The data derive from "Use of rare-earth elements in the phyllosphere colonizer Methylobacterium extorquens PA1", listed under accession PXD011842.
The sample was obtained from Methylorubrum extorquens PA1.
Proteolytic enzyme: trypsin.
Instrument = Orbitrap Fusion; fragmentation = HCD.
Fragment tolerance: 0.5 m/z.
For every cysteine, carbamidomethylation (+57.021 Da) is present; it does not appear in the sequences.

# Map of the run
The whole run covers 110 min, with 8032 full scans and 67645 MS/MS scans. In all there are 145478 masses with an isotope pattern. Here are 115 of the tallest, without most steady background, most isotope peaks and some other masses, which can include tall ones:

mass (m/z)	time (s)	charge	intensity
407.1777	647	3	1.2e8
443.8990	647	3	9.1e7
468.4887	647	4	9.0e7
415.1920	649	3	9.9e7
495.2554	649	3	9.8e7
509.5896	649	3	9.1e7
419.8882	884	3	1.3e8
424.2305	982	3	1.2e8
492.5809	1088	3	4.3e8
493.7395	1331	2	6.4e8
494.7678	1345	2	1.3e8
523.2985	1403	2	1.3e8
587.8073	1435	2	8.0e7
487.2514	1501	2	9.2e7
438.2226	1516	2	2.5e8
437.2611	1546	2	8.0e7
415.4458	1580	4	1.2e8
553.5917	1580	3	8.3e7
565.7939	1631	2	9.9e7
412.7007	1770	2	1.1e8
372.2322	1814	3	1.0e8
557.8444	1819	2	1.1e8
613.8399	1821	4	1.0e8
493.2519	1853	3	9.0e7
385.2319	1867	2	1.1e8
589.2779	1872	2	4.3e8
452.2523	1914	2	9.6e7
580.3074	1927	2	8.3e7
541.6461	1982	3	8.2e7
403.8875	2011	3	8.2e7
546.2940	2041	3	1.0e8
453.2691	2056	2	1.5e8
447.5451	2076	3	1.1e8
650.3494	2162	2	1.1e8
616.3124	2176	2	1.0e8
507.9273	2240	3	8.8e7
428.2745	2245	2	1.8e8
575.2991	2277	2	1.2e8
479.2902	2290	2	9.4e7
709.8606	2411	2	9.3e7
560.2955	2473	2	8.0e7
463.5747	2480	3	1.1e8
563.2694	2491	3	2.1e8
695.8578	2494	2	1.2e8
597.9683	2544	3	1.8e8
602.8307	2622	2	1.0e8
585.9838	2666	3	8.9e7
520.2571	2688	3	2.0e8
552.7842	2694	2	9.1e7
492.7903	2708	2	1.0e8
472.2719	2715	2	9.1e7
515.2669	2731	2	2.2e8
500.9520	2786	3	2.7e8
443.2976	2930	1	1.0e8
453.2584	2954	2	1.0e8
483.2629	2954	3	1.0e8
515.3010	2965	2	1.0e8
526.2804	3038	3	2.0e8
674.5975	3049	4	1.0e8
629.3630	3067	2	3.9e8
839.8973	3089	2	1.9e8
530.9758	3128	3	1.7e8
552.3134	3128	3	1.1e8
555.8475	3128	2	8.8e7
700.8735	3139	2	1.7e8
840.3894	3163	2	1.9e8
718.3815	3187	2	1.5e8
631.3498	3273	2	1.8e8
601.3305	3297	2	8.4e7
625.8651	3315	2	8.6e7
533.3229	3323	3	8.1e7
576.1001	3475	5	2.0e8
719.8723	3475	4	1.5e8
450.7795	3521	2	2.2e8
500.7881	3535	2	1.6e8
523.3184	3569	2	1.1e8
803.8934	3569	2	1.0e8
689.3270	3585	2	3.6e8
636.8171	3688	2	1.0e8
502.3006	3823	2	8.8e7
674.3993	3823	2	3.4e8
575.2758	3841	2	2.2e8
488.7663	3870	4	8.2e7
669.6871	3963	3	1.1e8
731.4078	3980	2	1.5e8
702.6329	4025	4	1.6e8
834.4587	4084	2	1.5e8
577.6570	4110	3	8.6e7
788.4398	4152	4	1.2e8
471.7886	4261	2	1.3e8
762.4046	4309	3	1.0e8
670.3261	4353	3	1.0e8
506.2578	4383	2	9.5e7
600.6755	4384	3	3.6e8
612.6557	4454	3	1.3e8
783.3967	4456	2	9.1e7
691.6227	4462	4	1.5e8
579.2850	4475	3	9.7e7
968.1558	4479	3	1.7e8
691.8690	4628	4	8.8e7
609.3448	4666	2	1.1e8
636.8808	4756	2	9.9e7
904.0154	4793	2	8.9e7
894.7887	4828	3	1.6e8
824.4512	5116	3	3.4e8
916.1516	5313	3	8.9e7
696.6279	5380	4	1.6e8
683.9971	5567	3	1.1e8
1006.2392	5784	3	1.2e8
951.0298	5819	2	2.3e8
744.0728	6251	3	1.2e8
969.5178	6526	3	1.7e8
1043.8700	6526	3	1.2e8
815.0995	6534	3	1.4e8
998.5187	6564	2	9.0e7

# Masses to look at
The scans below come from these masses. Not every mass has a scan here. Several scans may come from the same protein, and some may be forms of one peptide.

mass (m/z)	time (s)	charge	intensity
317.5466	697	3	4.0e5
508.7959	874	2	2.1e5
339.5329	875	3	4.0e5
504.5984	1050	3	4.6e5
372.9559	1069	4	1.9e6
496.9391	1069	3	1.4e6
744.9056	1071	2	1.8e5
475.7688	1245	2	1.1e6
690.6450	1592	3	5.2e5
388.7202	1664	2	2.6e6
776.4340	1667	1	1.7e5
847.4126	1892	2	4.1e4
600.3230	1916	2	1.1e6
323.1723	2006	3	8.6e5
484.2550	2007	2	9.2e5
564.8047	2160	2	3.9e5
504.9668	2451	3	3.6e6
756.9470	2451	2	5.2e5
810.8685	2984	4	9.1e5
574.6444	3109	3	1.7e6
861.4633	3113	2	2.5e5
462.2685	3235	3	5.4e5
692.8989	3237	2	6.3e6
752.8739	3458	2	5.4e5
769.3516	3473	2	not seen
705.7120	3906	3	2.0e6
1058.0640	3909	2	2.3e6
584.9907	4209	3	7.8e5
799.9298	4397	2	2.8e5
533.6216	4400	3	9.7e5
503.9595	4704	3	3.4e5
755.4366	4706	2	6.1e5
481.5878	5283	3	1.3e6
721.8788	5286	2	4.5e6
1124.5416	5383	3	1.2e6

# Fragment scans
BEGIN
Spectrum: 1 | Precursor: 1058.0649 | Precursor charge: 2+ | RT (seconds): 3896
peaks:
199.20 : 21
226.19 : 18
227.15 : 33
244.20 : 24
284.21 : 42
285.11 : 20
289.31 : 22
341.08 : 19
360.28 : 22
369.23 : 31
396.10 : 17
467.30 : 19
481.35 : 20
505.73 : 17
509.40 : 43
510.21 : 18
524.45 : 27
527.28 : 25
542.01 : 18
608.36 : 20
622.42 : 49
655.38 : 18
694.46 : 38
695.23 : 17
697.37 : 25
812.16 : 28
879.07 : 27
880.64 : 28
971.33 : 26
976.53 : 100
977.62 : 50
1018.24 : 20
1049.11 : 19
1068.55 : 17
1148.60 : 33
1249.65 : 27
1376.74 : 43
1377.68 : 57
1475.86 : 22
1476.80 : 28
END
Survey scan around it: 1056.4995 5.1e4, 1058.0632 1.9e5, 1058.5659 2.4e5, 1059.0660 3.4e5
Peak annotations:
289.31	y3
360.28	y4
694.46	y7
976.53	y10
1376.74	y15
1475.86	y16
227.15	b2
284.21	b3
622.42	b7-H2O
199.20	a2
1049.11	parent-H2O(2+)
977.62	y10 iso1
Putative peptide: IIGIGSVVGATGNPGQGNYAAAK
Assignment confidence: 90%
Competing matches: none close

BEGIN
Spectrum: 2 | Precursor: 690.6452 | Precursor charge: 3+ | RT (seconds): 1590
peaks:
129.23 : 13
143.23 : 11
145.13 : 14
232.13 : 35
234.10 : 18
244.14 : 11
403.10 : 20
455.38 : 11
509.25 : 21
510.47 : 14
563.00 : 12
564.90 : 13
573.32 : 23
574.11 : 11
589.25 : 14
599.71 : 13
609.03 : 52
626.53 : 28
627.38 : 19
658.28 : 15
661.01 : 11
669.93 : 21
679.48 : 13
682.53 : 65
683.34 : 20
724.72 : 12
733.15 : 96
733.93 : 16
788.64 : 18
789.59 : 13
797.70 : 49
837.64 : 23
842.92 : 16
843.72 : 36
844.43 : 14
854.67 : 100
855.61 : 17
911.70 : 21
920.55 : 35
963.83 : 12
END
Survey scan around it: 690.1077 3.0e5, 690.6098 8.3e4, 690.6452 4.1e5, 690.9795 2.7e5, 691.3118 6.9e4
Peak annotations:
234.10	y2
573.32	y11(2+)
609.03	y12(2+)
455.38	y13(3+)
733.15	y14(2+)
797.70	y15(2+)
963.83	y18(2+)
145.13	b2
232.13	b3
129.23	y1-H2O
788.64	y15-H2O(2+)
589.25	b6-NH3
682.53	y13(2+) or b13(2+)
854.67	y16(2+) or b17(2+)
Putative peptide: SGSMNETFAGRQPSGAEESK
Assignment confidence: 99%
Competing matches: none close

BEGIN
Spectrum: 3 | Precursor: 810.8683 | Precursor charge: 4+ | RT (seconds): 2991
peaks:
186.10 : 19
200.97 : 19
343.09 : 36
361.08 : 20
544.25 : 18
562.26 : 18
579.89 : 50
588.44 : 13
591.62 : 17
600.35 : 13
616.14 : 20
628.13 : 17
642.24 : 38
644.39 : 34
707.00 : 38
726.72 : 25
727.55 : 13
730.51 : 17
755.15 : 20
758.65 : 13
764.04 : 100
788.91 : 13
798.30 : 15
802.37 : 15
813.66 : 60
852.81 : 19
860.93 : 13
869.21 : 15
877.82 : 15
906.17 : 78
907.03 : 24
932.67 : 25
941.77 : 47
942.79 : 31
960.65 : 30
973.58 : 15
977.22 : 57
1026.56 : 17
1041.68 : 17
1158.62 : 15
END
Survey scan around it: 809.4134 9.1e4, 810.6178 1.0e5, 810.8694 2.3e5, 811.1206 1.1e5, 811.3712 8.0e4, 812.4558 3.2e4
Peak annotations:
588.44	y4
1026.56	y8
642.24	y11(2+)
764.04	y13(2+)
877.82	y15(2+)
906.17	y16(2+)
941.77	y17(2+)
628.13	y17(3+)
977.22	y18(2+)
1041.68	y19(2+)
361.08	b4
973.58	b10
932.67	y17-H2O(2+)
343.09	b4-H2O
707.00	b15-H2O(2+) or y12(2+)
813.66	y23(3+) or y14(2+)
Putative peptide: SGSEPTEDGLDAEAAGQVNEGTVDEGHYHLR
Assignment confidence: 90%
Competing matches: none close

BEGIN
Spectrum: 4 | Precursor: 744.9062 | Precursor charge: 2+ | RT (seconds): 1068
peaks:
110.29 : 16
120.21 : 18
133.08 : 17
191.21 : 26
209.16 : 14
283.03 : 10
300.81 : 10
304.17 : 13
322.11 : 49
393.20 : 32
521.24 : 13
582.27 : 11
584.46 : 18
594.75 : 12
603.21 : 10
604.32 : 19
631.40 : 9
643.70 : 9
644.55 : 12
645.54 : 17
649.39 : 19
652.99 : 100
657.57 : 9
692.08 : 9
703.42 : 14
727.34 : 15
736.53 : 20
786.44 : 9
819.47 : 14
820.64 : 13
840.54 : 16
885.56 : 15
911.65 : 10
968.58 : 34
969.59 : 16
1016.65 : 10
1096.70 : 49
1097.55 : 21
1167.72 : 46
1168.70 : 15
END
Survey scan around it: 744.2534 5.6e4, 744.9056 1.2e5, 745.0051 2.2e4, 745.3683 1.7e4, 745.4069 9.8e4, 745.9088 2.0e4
Peak annotations:
604.32	y6
703.42	y7
840.54	y8
911.65	y9
968.58	y10
1096.70	y11
1167.72	y12
584.46	y12(2+)
652.99	y13(2+)
322.11	b3
393.20	b4
521.24	b5
649.39	b7
786.44	b8
885.56	b9
304.17	b3-H2O
631.40	b7-H2O
110.29	imm. H
969.59	y10 iso1
1097.55	y11 iso1
1168.70	y12 iso1
Putative peptide: ALHAQGAHVALSGTR
Assignment confidence: 99%
Competing matches: none close

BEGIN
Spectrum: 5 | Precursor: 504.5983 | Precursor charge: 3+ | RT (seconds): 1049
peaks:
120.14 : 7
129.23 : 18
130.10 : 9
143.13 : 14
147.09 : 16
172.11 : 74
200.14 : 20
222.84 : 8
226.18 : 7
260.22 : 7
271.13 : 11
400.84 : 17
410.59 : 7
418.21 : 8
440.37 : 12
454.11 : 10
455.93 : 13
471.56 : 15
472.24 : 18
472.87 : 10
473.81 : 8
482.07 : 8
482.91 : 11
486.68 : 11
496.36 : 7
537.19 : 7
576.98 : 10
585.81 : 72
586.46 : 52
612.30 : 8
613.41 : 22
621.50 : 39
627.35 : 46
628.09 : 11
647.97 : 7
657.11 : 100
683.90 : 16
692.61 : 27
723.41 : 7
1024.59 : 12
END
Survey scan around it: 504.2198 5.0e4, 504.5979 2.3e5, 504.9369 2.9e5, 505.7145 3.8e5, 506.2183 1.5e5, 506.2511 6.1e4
Peak annotations: none made
Putative peptide: no confident match

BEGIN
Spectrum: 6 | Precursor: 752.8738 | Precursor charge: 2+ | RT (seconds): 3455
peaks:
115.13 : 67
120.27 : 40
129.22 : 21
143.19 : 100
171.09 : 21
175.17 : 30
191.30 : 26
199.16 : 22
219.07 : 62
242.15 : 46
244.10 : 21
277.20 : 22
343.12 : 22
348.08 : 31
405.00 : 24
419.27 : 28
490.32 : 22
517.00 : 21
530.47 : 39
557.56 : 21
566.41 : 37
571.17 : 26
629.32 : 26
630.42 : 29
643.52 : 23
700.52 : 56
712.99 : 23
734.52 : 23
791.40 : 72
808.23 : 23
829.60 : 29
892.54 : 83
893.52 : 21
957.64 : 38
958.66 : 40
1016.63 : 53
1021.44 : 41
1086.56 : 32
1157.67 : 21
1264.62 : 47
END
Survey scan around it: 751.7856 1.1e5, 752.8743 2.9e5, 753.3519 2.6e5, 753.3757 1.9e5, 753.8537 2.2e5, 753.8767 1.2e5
Peak annotations:
175.17	y1
530.47	y5
629.32	y6
700.52	y7
829.60	y8
957.64	y10
1086.56	y11
1157.67	y12
219.07	b2
348.08	b3
419.27	b4
191.30	a2
120.27	imm. F
Putative peptide: AFEAEGAEAVANAVR
Assignment confidence: 99%
Competing matches: none close

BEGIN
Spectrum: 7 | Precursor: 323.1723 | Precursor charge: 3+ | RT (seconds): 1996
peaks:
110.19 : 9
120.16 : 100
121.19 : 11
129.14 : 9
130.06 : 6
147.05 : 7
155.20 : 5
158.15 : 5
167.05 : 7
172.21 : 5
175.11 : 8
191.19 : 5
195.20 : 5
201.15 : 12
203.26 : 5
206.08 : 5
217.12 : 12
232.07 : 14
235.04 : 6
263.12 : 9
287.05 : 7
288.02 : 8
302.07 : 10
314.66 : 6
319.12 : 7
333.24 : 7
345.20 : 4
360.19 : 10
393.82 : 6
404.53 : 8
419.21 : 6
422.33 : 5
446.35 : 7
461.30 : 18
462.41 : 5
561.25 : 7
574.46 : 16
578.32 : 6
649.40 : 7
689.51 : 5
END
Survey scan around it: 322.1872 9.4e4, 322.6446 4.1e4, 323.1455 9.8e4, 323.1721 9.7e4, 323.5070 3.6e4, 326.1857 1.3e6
Peak annotations:
147.05	y1
360.19	y3
461.30	y4
574.46	y5
288.02	y5(2+)
689.51	y6
345.20	y6(2+)
333.24	b6(2+)
129.14	y1-H2O
120.16	imm. F
462.41	y4 iso1
Putative peptide: MFDLTGRK
Assignment confidence: 99%
Competing matches: none close

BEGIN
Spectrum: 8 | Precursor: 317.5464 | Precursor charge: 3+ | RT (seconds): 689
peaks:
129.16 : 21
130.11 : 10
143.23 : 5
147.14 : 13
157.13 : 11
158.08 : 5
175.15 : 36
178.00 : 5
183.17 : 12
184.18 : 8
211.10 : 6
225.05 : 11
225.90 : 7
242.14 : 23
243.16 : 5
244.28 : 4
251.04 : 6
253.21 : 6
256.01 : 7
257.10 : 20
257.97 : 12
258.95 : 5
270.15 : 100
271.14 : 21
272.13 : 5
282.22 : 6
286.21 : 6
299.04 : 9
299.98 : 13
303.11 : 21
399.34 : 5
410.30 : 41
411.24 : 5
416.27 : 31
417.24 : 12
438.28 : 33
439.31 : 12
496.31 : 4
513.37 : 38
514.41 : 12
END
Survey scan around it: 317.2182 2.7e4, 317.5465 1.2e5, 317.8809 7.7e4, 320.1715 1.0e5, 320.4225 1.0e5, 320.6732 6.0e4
Peak annotations:
175.15	y1
303.11	y2
416.27	y3
513.37	y4
257.10	y4(2+)
270.15	b2
438.28	b4
157.13	y1-H2O
286.21	y2-NH3
496.31	y4-NH3
129.16	a1
242.14	a2
417.24	y3 iso1
439.31	b4 iso1
514.41	y4 iso1
Putative peptide: RLPAPLKR
Assignment confidence: 99%
Competing matches: none close

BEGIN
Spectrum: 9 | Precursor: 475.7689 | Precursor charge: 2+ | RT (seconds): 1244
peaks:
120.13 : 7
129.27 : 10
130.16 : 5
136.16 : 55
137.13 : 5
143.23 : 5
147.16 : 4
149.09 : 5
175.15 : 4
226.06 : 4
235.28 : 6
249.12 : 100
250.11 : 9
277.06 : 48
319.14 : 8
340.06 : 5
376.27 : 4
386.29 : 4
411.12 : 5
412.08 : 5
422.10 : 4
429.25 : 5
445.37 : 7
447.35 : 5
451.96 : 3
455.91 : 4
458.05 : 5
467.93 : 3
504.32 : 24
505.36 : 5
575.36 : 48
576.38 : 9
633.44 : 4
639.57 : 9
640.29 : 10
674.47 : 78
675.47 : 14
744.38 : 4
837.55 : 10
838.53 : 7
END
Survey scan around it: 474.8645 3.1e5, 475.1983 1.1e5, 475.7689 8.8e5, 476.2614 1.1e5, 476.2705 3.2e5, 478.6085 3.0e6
Peak annotations:
147.16	y1
319.14	y3
575.36	y6
674.47	y7
837.55	y8
277.06	b2
376.27	b3
129.27	y1-H2O
249.12	a2
504.32	y5 or b5
136.16	imm. Y
576.38	y6 iso1
675.47	y7 iso1
838.53	y8 iso1
Putative peptide: LYVAGQTAK
Assignment confidence: 99%
Competing matches: none close

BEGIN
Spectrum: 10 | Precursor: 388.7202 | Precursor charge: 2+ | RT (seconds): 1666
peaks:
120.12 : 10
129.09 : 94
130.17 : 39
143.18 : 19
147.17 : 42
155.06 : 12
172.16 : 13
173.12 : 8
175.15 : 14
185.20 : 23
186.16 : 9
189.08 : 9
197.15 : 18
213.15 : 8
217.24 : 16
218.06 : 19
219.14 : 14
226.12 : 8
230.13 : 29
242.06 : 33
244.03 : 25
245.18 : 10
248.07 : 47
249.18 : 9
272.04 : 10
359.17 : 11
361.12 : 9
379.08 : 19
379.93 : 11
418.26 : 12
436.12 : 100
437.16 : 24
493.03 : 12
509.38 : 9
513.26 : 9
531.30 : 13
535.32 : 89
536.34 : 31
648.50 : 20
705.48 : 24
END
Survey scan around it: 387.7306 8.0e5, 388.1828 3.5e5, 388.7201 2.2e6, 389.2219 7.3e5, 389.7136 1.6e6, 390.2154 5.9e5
Peak annotations:
147.17	y1
248.07	y2
379.08	y3
436.12	y4
535.32	y5
648.50	y6
705.48	y7
129.09	b2
242.06	b3
230.13	y2-H2O
361.12	y3-H2O
418.26	y4-H2O
437.16	y4 iso1
536.34	y5 iso1
Putative peptide: AGLVGMTK
Assignment confidence: 99%
Competing matches: none close

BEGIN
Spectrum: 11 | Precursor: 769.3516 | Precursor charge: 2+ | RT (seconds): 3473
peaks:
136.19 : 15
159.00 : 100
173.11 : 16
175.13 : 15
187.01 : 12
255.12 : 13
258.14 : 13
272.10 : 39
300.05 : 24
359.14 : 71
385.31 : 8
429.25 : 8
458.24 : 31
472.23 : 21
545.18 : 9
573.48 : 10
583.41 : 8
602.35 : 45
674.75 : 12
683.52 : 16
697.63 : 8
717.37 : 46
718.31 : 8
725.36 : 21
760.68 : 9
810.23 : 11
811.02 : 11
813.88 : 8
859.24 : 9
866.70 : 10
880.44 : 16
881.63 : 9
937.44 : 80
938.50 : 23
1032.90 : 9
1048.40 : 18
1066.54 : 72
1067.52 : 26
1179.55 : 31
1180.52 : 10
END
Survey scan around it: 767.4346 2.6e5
Peak annotations:
175.13	y1
458.24	y4
545.18	y5
602.35	y6
717.37	y7
880.44	y8
937.44	y9
1066.54	y10
1179.55	y11
683.52	y12(2+)
173.11	b2
472.23	b4
1048.40	y10-H2O
583.41	b5-H2O
359.14	b3 or y7(2+)
760.68	parent-H2O(2+)
136.19	imm. Y
159.00	imm. W
718.31	y7 iso1
881.63	y8 iso1
938.50	y9 iso1
1067.52	y10 iso1
1180.52	y11 iso1
Putative peptide: TAWLEGYDGSPADR
Assignment confidence: 99%
Competing matches: none close

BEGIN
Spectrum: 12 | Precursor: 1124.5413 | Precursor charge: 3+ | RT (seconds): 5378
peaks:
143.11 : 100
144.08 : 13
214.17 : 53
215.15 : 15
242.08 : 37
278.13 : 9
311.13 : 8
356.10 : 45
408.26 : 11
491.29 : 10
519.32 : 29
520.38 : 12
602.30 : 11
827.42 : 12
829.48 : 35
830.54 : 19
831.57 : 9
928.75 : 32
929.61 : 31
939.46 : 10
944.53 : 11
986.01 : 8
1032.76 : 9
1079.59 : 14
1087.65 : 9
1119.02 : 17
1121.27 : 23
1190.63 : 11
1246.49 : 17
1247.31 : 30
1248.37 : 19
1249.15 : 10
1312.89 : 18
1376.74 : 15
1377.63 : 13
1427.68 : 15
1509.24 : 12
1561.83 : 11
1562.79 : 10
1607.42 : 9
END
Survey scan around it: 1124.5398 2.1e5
Peak annotations: none made
Putative peptide: no reliable match

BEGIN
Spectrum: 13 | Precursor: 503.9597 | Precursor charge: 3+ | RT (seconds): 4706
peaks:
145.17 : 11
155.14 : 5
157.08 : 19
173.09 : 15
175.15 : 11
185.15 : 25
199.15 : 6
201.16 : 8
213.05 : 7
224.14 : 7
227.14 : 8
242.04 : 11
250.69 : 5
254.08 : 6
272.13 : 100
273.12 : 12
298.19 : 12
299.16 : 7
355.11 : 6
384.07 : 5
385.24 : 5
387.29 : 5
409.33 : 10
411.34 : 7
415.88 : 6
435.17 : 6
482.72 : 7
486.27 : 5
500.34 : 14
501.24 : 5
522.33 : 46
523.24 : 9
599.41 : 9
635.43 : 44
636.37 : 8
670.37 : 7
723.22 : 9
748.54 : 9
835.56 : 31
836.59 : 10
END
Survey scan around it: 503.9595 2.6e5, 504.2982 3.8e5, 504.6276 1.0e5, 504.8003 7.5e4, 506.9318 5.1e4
Peak annotations:
175.15	y1
272.13	y2
387.29	y3
500.34	y4
250.69	y4(2+)
599.41	y5
670.37	y6
185.15	b2
298.19	b3
411.34	b4
254.08	y2-H2O
157.08	y1-H2O or a2
501.24	y4 iso1
Putative peptide: ALLLVSDGAAVIDPR
Assignment confidence: 99%
Competing matches: none close

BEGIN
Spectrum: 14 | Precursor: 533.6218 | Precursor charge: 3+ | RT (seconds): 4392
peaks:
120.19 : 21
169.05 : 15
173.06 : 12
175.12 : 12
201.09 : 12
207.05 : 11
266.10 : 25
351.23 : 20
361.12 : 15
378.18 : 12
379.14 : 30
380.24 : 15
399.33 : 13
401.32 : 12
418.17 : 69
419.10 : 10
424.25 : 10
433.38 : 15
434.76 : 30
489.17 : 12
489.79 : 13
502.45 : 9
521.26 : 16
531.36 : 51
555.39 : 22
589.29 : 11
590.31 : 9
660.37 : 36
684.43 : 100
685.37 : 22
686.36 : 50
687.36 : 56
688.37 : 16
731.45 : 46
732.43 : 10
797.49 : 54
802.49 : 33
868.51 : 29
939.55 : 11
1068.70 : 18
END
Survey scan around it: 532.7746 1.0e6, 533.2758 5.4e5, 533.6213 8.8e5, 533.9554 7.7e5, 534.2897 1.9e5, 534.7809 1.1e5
Peak annotations:
175.12	y1
361.12	y3
418.17	y4
531.36	y5
660.37	y6
731.45	y7
802.49	y8
686.36	y13(2+)
555.39	b5
684.43	b6
797.49	b7
399.33	b7(2+)
868.51	b8
434.76	b8(2+)
939.55	b9
1068.70	b10
419.10	y4 iso1
685.37	b6 iso1
732.43	y7 iso1
Putative peptide: RAVLDELAAELGGER
Assignment confidence: 99%
Competing matches: none close

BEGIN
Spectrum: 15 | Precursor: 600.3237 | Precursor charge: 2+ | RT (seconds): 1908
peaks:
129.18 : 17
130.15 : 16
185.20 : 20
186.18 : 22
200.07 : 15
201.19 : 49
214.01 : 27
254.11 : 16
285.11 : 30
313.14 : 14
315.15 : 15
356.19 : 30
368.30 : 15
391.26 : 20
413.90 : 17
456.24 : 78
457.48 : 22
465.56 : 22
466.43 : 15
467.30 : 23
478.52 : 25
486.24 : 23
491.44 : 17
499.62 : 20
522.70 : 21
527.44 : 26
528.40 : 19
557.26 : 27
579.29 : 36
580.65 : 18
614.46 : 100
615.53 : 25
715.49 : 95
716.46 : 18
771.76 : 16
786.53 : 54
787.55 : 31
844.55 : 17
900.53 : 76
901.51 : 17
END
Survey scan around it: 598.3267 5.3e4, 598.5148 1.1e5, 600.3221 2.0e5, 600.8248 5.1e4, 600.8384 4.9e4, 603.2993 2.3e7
Peak annotations:
456.24	y4
527.44	y5
614.46	y6
715.49	y7
786.53	y8
900.53	y9
201.19	b2
467.30	b5-H2O
615.53	y6 iso1
716.46	y7 iso1
787.55	y8 iso1
901.51	y9 iso1
Putative peptide: EAVNATSAPLAR
Assignment confidence: 99%
Competing matches: none close

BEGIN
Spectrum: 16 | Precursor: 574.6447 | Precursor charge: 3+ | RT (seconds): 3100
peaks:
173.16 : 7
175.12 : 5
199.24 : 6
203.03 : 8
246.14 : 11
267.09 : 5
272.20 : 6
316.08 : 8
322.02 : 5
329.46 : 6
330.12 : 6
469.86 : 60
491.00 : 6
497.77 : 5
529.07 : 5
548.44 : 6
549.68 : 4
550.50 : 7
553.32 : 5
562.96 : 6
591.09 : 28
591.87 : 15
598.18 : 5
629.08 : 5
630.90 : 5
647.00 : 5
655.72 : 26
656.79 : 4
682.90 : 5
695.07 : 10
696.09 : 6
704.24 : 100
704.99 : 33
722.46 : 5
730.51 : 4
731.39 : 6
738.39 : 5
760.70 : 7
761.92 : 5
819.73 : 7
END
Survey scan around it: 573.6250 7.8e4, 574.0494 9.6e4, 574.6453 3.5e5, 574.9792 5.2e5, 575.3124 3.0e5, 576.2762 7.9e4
Peak annotations:
246.14	y2
591.09	y11(2+)
655.72	y12(2+)
704.24	y13(2+)
469.86	y13(3+)
203.03	b2
316.08	b3
695.07	y13-H2O(2+)
Putative peptide: SDLPEGIRPLTPAEAR
Assignment confidence: 90%
Competing matches: none close

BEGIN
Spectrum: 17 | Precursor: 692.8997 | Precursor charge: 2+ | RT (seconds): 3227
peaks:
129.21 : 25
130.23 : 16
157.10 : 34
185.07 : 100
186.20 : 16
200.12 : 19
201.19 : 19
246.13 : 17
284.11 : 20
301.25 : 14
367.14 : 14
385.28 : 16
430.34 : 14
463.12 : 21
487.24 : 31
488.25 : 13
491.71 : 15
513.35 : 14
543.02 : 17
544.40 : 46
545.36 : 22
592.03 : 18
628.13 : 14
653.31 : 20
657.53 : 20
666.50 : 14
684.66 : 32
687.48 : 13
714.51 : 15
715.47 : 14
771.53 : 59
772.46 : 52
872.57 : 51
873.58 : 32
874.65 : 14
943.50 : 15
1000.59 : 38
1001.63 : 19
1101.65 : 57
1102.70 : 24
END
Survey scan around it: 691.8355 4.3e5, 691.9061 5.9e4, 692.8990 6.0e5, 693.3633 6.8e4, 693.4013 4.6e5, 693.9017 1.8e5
Peak annotations:
246.13	y2
430.34	y4
487.24	y5
544.40	y6
714.51	y8
771.53	y9
872.57	y10
943.50	y11
1000.59	y12
1101.65	y13
185.07	b2
284.11	b3
385.28	b4
513.35	b6
592.03	y14-H2O(2+)
367.14	b4-H2O
653.31	b8-H2O
157.10	a2 or y1-H2O
657.53	y7 or y15(2+)
488.25	y5 iso1
545.36	y6 iso1
873.58	y10 iso1
1001.63	y12 iso1
1102.70	y13 iso1
Putative peptide: ALVTGATGGLGGAIAR
Assignment confidence: 99%
Competing matches: none close

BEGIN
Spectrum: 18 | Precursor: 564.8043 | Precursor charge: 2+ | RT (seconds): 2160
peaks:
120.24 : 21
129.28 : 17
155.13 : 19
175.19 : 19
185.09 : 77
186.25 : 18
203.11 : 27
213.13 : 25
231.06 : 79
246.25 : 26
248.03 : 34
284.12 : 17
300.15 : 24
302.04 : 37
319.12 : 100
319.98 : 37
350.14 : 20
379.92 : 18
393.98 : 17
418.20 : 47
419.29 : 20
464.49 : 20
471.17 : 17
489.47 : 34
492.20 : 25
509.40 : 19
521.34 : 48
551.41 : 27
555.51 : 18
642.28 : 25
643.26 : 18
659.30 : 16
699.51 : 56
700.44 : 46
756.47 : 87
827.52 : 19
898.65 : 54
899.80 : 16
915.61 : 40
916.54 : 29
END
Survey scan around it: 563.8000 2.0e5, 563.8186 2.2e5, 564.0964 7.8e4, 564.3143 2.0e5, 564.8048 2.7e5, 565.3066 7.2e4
Peak annotations:
175.19	y1
418.20	y4
489.47	y5
699.51	y7
350.14	y7(2+)
756.47	y8
827.52	y9
898.65	y10
231.06	b2
213.13	b2-H2O
284.12	b3-H2O
509.40	b6-H2O
203.11	a2
302.04	b3 or y6(2+)
899.80	y10 iso1
Putative peptide: TEAAGPLAGVSR
Assignment confidence: 99%
Competing matches: none close

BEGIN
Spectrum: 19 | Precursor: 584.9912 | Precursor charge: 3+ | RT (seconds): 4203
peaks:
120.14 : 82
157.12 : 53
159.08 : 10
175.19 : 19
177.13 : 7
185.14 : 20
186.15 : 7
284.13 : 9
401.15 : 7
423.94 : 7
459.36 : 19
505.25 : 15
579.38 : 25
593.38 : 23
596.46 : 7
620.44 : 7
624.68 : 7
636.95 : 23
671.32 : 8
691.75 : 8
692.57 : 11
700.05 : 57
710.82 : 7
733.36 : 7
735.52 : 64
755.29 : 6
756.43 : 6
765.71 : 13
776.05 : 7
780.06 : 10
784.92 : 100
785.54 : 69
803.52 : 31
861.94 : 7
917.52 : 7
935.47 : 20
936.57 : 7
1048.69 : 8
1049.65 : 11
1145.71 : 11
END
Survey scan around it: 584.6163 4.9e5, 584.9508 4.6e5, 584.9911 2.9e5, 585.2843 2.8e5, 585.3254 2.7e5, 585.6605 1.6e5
Peak annotations:
175.19	y1
579.38	y5
692.57	y6
935.47	y8
1048.69	y9
1145.71	y10
700.05	y12(2+)
735.52	y13(2+)
784.92	y14(2+)
185.14	b2
284.13	b3
917.52	y8-H2O
459.36	y8-H2O(2+)
776.05	y14-H2O(2+)
157.12	a2 or y1-H2O
159.08	imm. W
936.57	y8 iso1
Putative peptide: AIVAPRPIGWISAMDR
Assignment confidence: 99%
Competing matches: none close

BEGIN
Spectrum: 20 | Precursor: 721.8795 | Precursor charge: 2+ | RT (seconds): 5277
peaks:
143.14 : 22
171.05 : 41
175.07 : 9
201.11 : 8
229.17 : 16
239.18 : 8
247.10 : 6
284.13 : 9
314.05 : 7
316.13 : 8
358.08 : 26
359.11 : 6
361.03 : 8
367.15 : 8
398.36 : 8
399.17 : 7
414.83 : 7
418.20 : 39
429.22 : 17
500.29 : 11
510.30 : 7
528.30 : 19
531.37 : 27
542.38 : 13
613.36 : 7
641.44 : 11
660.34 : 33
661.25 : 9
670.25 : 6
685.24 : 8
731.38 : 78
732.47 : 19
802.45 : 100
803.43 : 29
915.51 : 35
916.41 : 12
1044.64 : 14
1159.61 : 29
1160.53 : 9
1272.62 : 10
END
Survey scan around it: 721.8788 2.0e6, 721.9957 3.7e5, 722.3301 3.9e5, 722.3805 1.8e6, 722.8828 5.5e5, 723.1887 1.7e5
Relative to scan 14, the neutral mass is about 156.10 Da lighter. The peaks in common include scan 14's y1, y3, y4, y5, y6, y7 and y8. Moved by the same mass: scan 14's b6 to 528.30 (b5 here), b7 to 641.44 (b6 here).
Peak annotations:
175.07	y1
361.03	y3
418.20	y4
531.37	y5
660.34	y6
731.38	y7
802.45	y8
915.51	y9
1044.64	y10
1159.61	y11
1272.62	y12
171.05	b2
284.13	b3
528.30	b5
641.44	b6
510.30	b5-H2O
143.14	a2
500.29	a5
613.36	a6
661.25	y6 iso1
732.47	y7 iso1
803.43	y8 iso1
916.41	y9 iso1
1160.53	y11 iso1
Putative peptide: AVLDELAAELGGER
Assignment confidence: 99%
Competing matches: none close

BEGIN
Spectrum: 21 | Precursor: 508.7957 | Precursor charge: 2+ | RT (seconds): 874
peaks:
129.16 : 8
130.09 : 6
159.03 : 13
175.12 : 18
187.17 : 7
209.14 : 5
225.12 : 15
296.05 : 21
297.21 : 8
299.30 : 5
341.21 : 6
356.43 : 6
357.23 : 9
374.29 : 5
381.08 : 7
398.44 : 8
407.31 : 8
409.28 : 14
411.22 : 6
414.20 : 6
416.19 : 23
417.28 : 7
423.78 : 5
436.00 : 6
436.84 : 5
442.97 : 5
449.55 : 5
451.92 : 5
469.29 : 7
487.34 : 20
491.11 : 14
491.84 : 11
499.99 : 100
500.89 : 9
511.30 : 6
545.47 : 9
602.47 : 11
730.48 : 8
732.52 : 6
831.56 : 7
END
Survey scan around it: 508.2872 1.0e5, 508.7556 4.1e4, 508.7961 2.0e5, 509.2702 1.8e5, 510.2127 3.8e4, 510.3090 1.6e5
Peak annotations:
175.12	y1
732.52	y6
414.20	b3
487.34	a4
499.99	parent-H2O(2+)
Putative peptide: QRETILTR
Assignment confidence: 90%
Competing matches: none close

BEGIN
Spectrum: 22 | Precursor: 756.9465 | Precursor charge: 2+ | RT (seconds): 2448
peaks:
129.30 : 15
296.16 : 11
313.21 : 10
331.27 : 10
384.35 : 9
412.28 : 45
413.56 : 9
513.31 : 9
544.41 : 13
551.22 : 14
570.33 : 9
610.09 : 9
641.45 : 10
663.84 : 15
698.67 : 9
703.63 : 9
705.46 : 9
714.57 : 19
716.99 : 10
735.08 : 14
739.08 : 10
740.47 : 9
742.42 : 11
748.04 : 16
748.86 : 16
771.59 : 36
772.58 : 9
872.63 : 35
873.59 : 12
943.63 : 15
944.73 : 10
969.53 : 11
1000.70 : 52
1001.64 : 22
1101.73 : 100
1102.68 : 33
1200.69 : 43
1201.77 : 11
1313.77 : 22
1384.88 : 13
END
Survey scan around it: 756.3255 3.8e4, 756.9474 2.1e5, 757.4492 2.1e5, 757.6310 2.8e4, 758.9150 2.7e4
Against scan 17, this peptide measures about 128.09 Da heavier. Shared peaks include that scan's y6, y8, y9, y10, y11, y12 and y13. Moved by the same mass: scan 17's b2 to 313.21 (b3 here), b3 to 412.28 (b4 here), b4 to 513.31 (b5 here), b6 to 641.45 (b7 here).
Peak annotations:
544.41	y6
714.57	y8
771.59	y9
872.63	y10
943.63	y11
1000.70	y12
1101.73	y13
1200.69	y14
1313.77	y15
1384.88	y16
313.21	b3
412.28	b4
513.31	b5
570.33	b6
641.45	b7
742.42	b8
969.53	b11
296.16	b3-NH3
384.35	a4
748.04	parent-H2O(2+)
772.58	y9 iso1
873.59	y10 iso1
944.73	y11 iso1
1001.64	y12 iso1
1102.68	y13 iso1
1201.77	y14 iso1
Putative peptide: KALVTGATGGLGGAIAR
Assignment confidence: 99%
Competing matches: none close

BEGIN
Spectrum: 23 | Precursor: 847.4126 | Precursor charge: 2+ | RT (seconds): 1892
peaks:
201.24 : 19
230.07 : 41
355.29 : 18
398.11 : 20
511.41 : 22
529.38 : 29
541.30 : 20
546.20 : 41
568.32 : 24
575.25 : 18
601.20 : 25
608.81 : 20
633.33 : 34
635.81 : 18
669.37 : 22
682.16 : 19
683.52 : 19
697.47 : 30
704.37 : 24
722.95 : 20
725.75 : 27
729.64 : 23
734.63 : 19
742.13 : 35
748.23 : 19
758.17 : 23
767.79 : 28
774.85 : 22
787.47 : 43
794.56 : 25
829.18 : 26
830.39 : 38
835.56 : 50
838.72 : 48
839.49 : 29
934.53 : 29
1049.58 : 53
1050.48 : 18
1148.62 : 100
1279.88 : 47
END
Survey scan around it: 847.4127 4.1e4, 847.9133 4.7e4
Peak annotations:
633.33	y6
748.23	y7
835.56	y8
934.53	y9
1049.58	y10
1148.62	y11
575.25	y11(2+)
1279.88	y12
697.47	y13(2+)
230.07	b3
546.20	b6
398.11	b5-NH3
529.38	b6-NH3
838.72	parent-H2O(2+)
1050.48	y10 iso1
Putative peptide: TGAANMVDVSDKAATSR
Assignment confidence: 99%
Competing matches: none close

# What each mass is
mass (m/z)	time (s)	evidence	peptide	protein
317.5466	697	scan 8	RLPAPLKR	KaiB domain protein (B7KP01)
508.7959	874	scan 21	QRETILTR	fabG
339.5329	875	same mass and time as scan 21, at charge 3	QRETILTR	fabG
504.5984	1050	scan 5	not assigned	-
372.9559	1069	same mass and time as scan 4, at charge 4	ALHAQGAHVALSGTR	fabG
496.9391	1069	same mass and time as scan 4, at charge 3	ALHAQGAHVALSGTR	fabG
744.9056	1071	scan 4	ALHAQGAHVALSGTR	fabG
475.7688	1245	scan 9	LYVAGQTAK	KaiB domain protein (B7KP01)
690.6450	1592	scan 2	SGSMNETFAGRQPSGAEESK	von Willebrand factor type A (B7KP35)
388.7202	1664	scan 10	AGLVGMTK	fabG
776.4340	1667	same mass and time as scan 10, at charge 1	AGLVGMTK	fabG
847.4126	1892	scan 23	TGAANMVDVSDKAATSR	moaC
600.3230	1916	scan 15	EAVNATSAPLAR	Uncharacterized protein (A0A1P8QUE8)
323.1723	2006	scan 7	MFDLTGRK	fabG
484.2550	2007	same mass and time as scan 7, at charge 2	MFDLTGRK	fabG
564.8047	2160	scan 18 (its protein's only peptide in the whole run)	TEAAGPLAGVSR	mazG (rests on one peptide)
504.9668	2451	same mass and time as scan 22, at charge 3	KALVTGATGGLGGAIAR	fabG
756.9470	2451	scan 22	KALVTGATGGLGGAIAR	fabG
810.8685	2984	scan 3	SGSEPTEDGLDAEAAGQVNEGTVDEGHYHLR	KaiB domain protein (B7KP01)
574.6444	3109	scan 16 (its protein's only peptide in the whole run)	SDLPEGIRPLTPAEAR	Putative CoxF (A0A2N9ANY2) (rests on one peptide)
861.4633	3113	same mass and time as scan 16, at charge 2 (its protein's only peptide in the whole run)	SDLPEGIRPLTPAEAR	Putative CoxF (A0A2N9ANY2) (rests on one peptide)
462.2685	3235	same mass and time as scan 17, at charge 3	ALVTGATGGLGGAIAR	fabG
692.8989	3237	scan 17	ALVTGATGGLGGAIAR	fabG
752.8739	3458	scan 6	AFEAEGAEAVANAVR	von Willebrand factor type A (B7KP35)
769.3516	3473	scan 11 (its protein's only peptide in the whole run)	TAWLEGYDGSPADR	Ribosome modulation factor (A0AAX3WKC5) (rests on one peptide)
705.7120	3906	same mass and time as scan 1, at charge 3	IIGIGSVVGATGNPGQGNYAAAK	fabG
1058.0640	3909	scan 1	IIGIGSVVGATGNPGQGNYAAAK	fabG
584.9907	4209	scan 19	AIVAPRPIGWISAMDR	Uncharacterized protein (A0A1P8QUE8)
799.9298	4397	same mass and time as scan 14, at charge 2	RAVLDELAAELGGER	fabG
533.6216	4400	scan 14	RAVLDELAAELGGER	fabG
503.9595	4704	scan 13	ALLLVSDGAAVIDPR	von Willebrand factor type A (B7KP35)
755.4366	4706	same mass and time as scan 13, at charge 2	ALLLVSDGAAVIDPR	von Willebrand factor type A (B7KP35)
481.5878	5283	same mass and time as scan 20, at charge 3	AVLDELAAELGGER	fabG
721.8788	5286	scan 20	AVLDELAAELGGER	fabG
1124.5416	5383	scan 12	not assigned	-

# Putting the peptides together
- Scans 1, 4, 7, 10, 14, 17, 20, 21 and 22: 9 peptides of 3-oxoacyl-[acyl-carrier-protein] reductase (fabG, A0A1P8QKX0, Methylorubrum extorquens). These scans cover residues 1-54, 135-165 and 198-205 of its 246 residues.
- Scans 2, 6 and 13: 3 peptides of von Willebrand factor type A (Mchl_4511, B7KP35, Methylorubrum extorquens). These scans cover residues 96-115, 195-209 and 269-283 of its 355 residues.
- Scans 3, 8 and 9: 3 peptides of KaiB domain protein (Mchl_4477, B7KP01, Methylorubrum extorquens). These scans cover residues 2-41 and 89-96 of its 130 residues.
- Scans 15 and 19: 2 peptides of Uncharacterized protein (TK0001_3557, A0A1P8QUE8, Methylorubrum extorquens). These scans cover residues 17-32 and 85-96 of its 201 residues.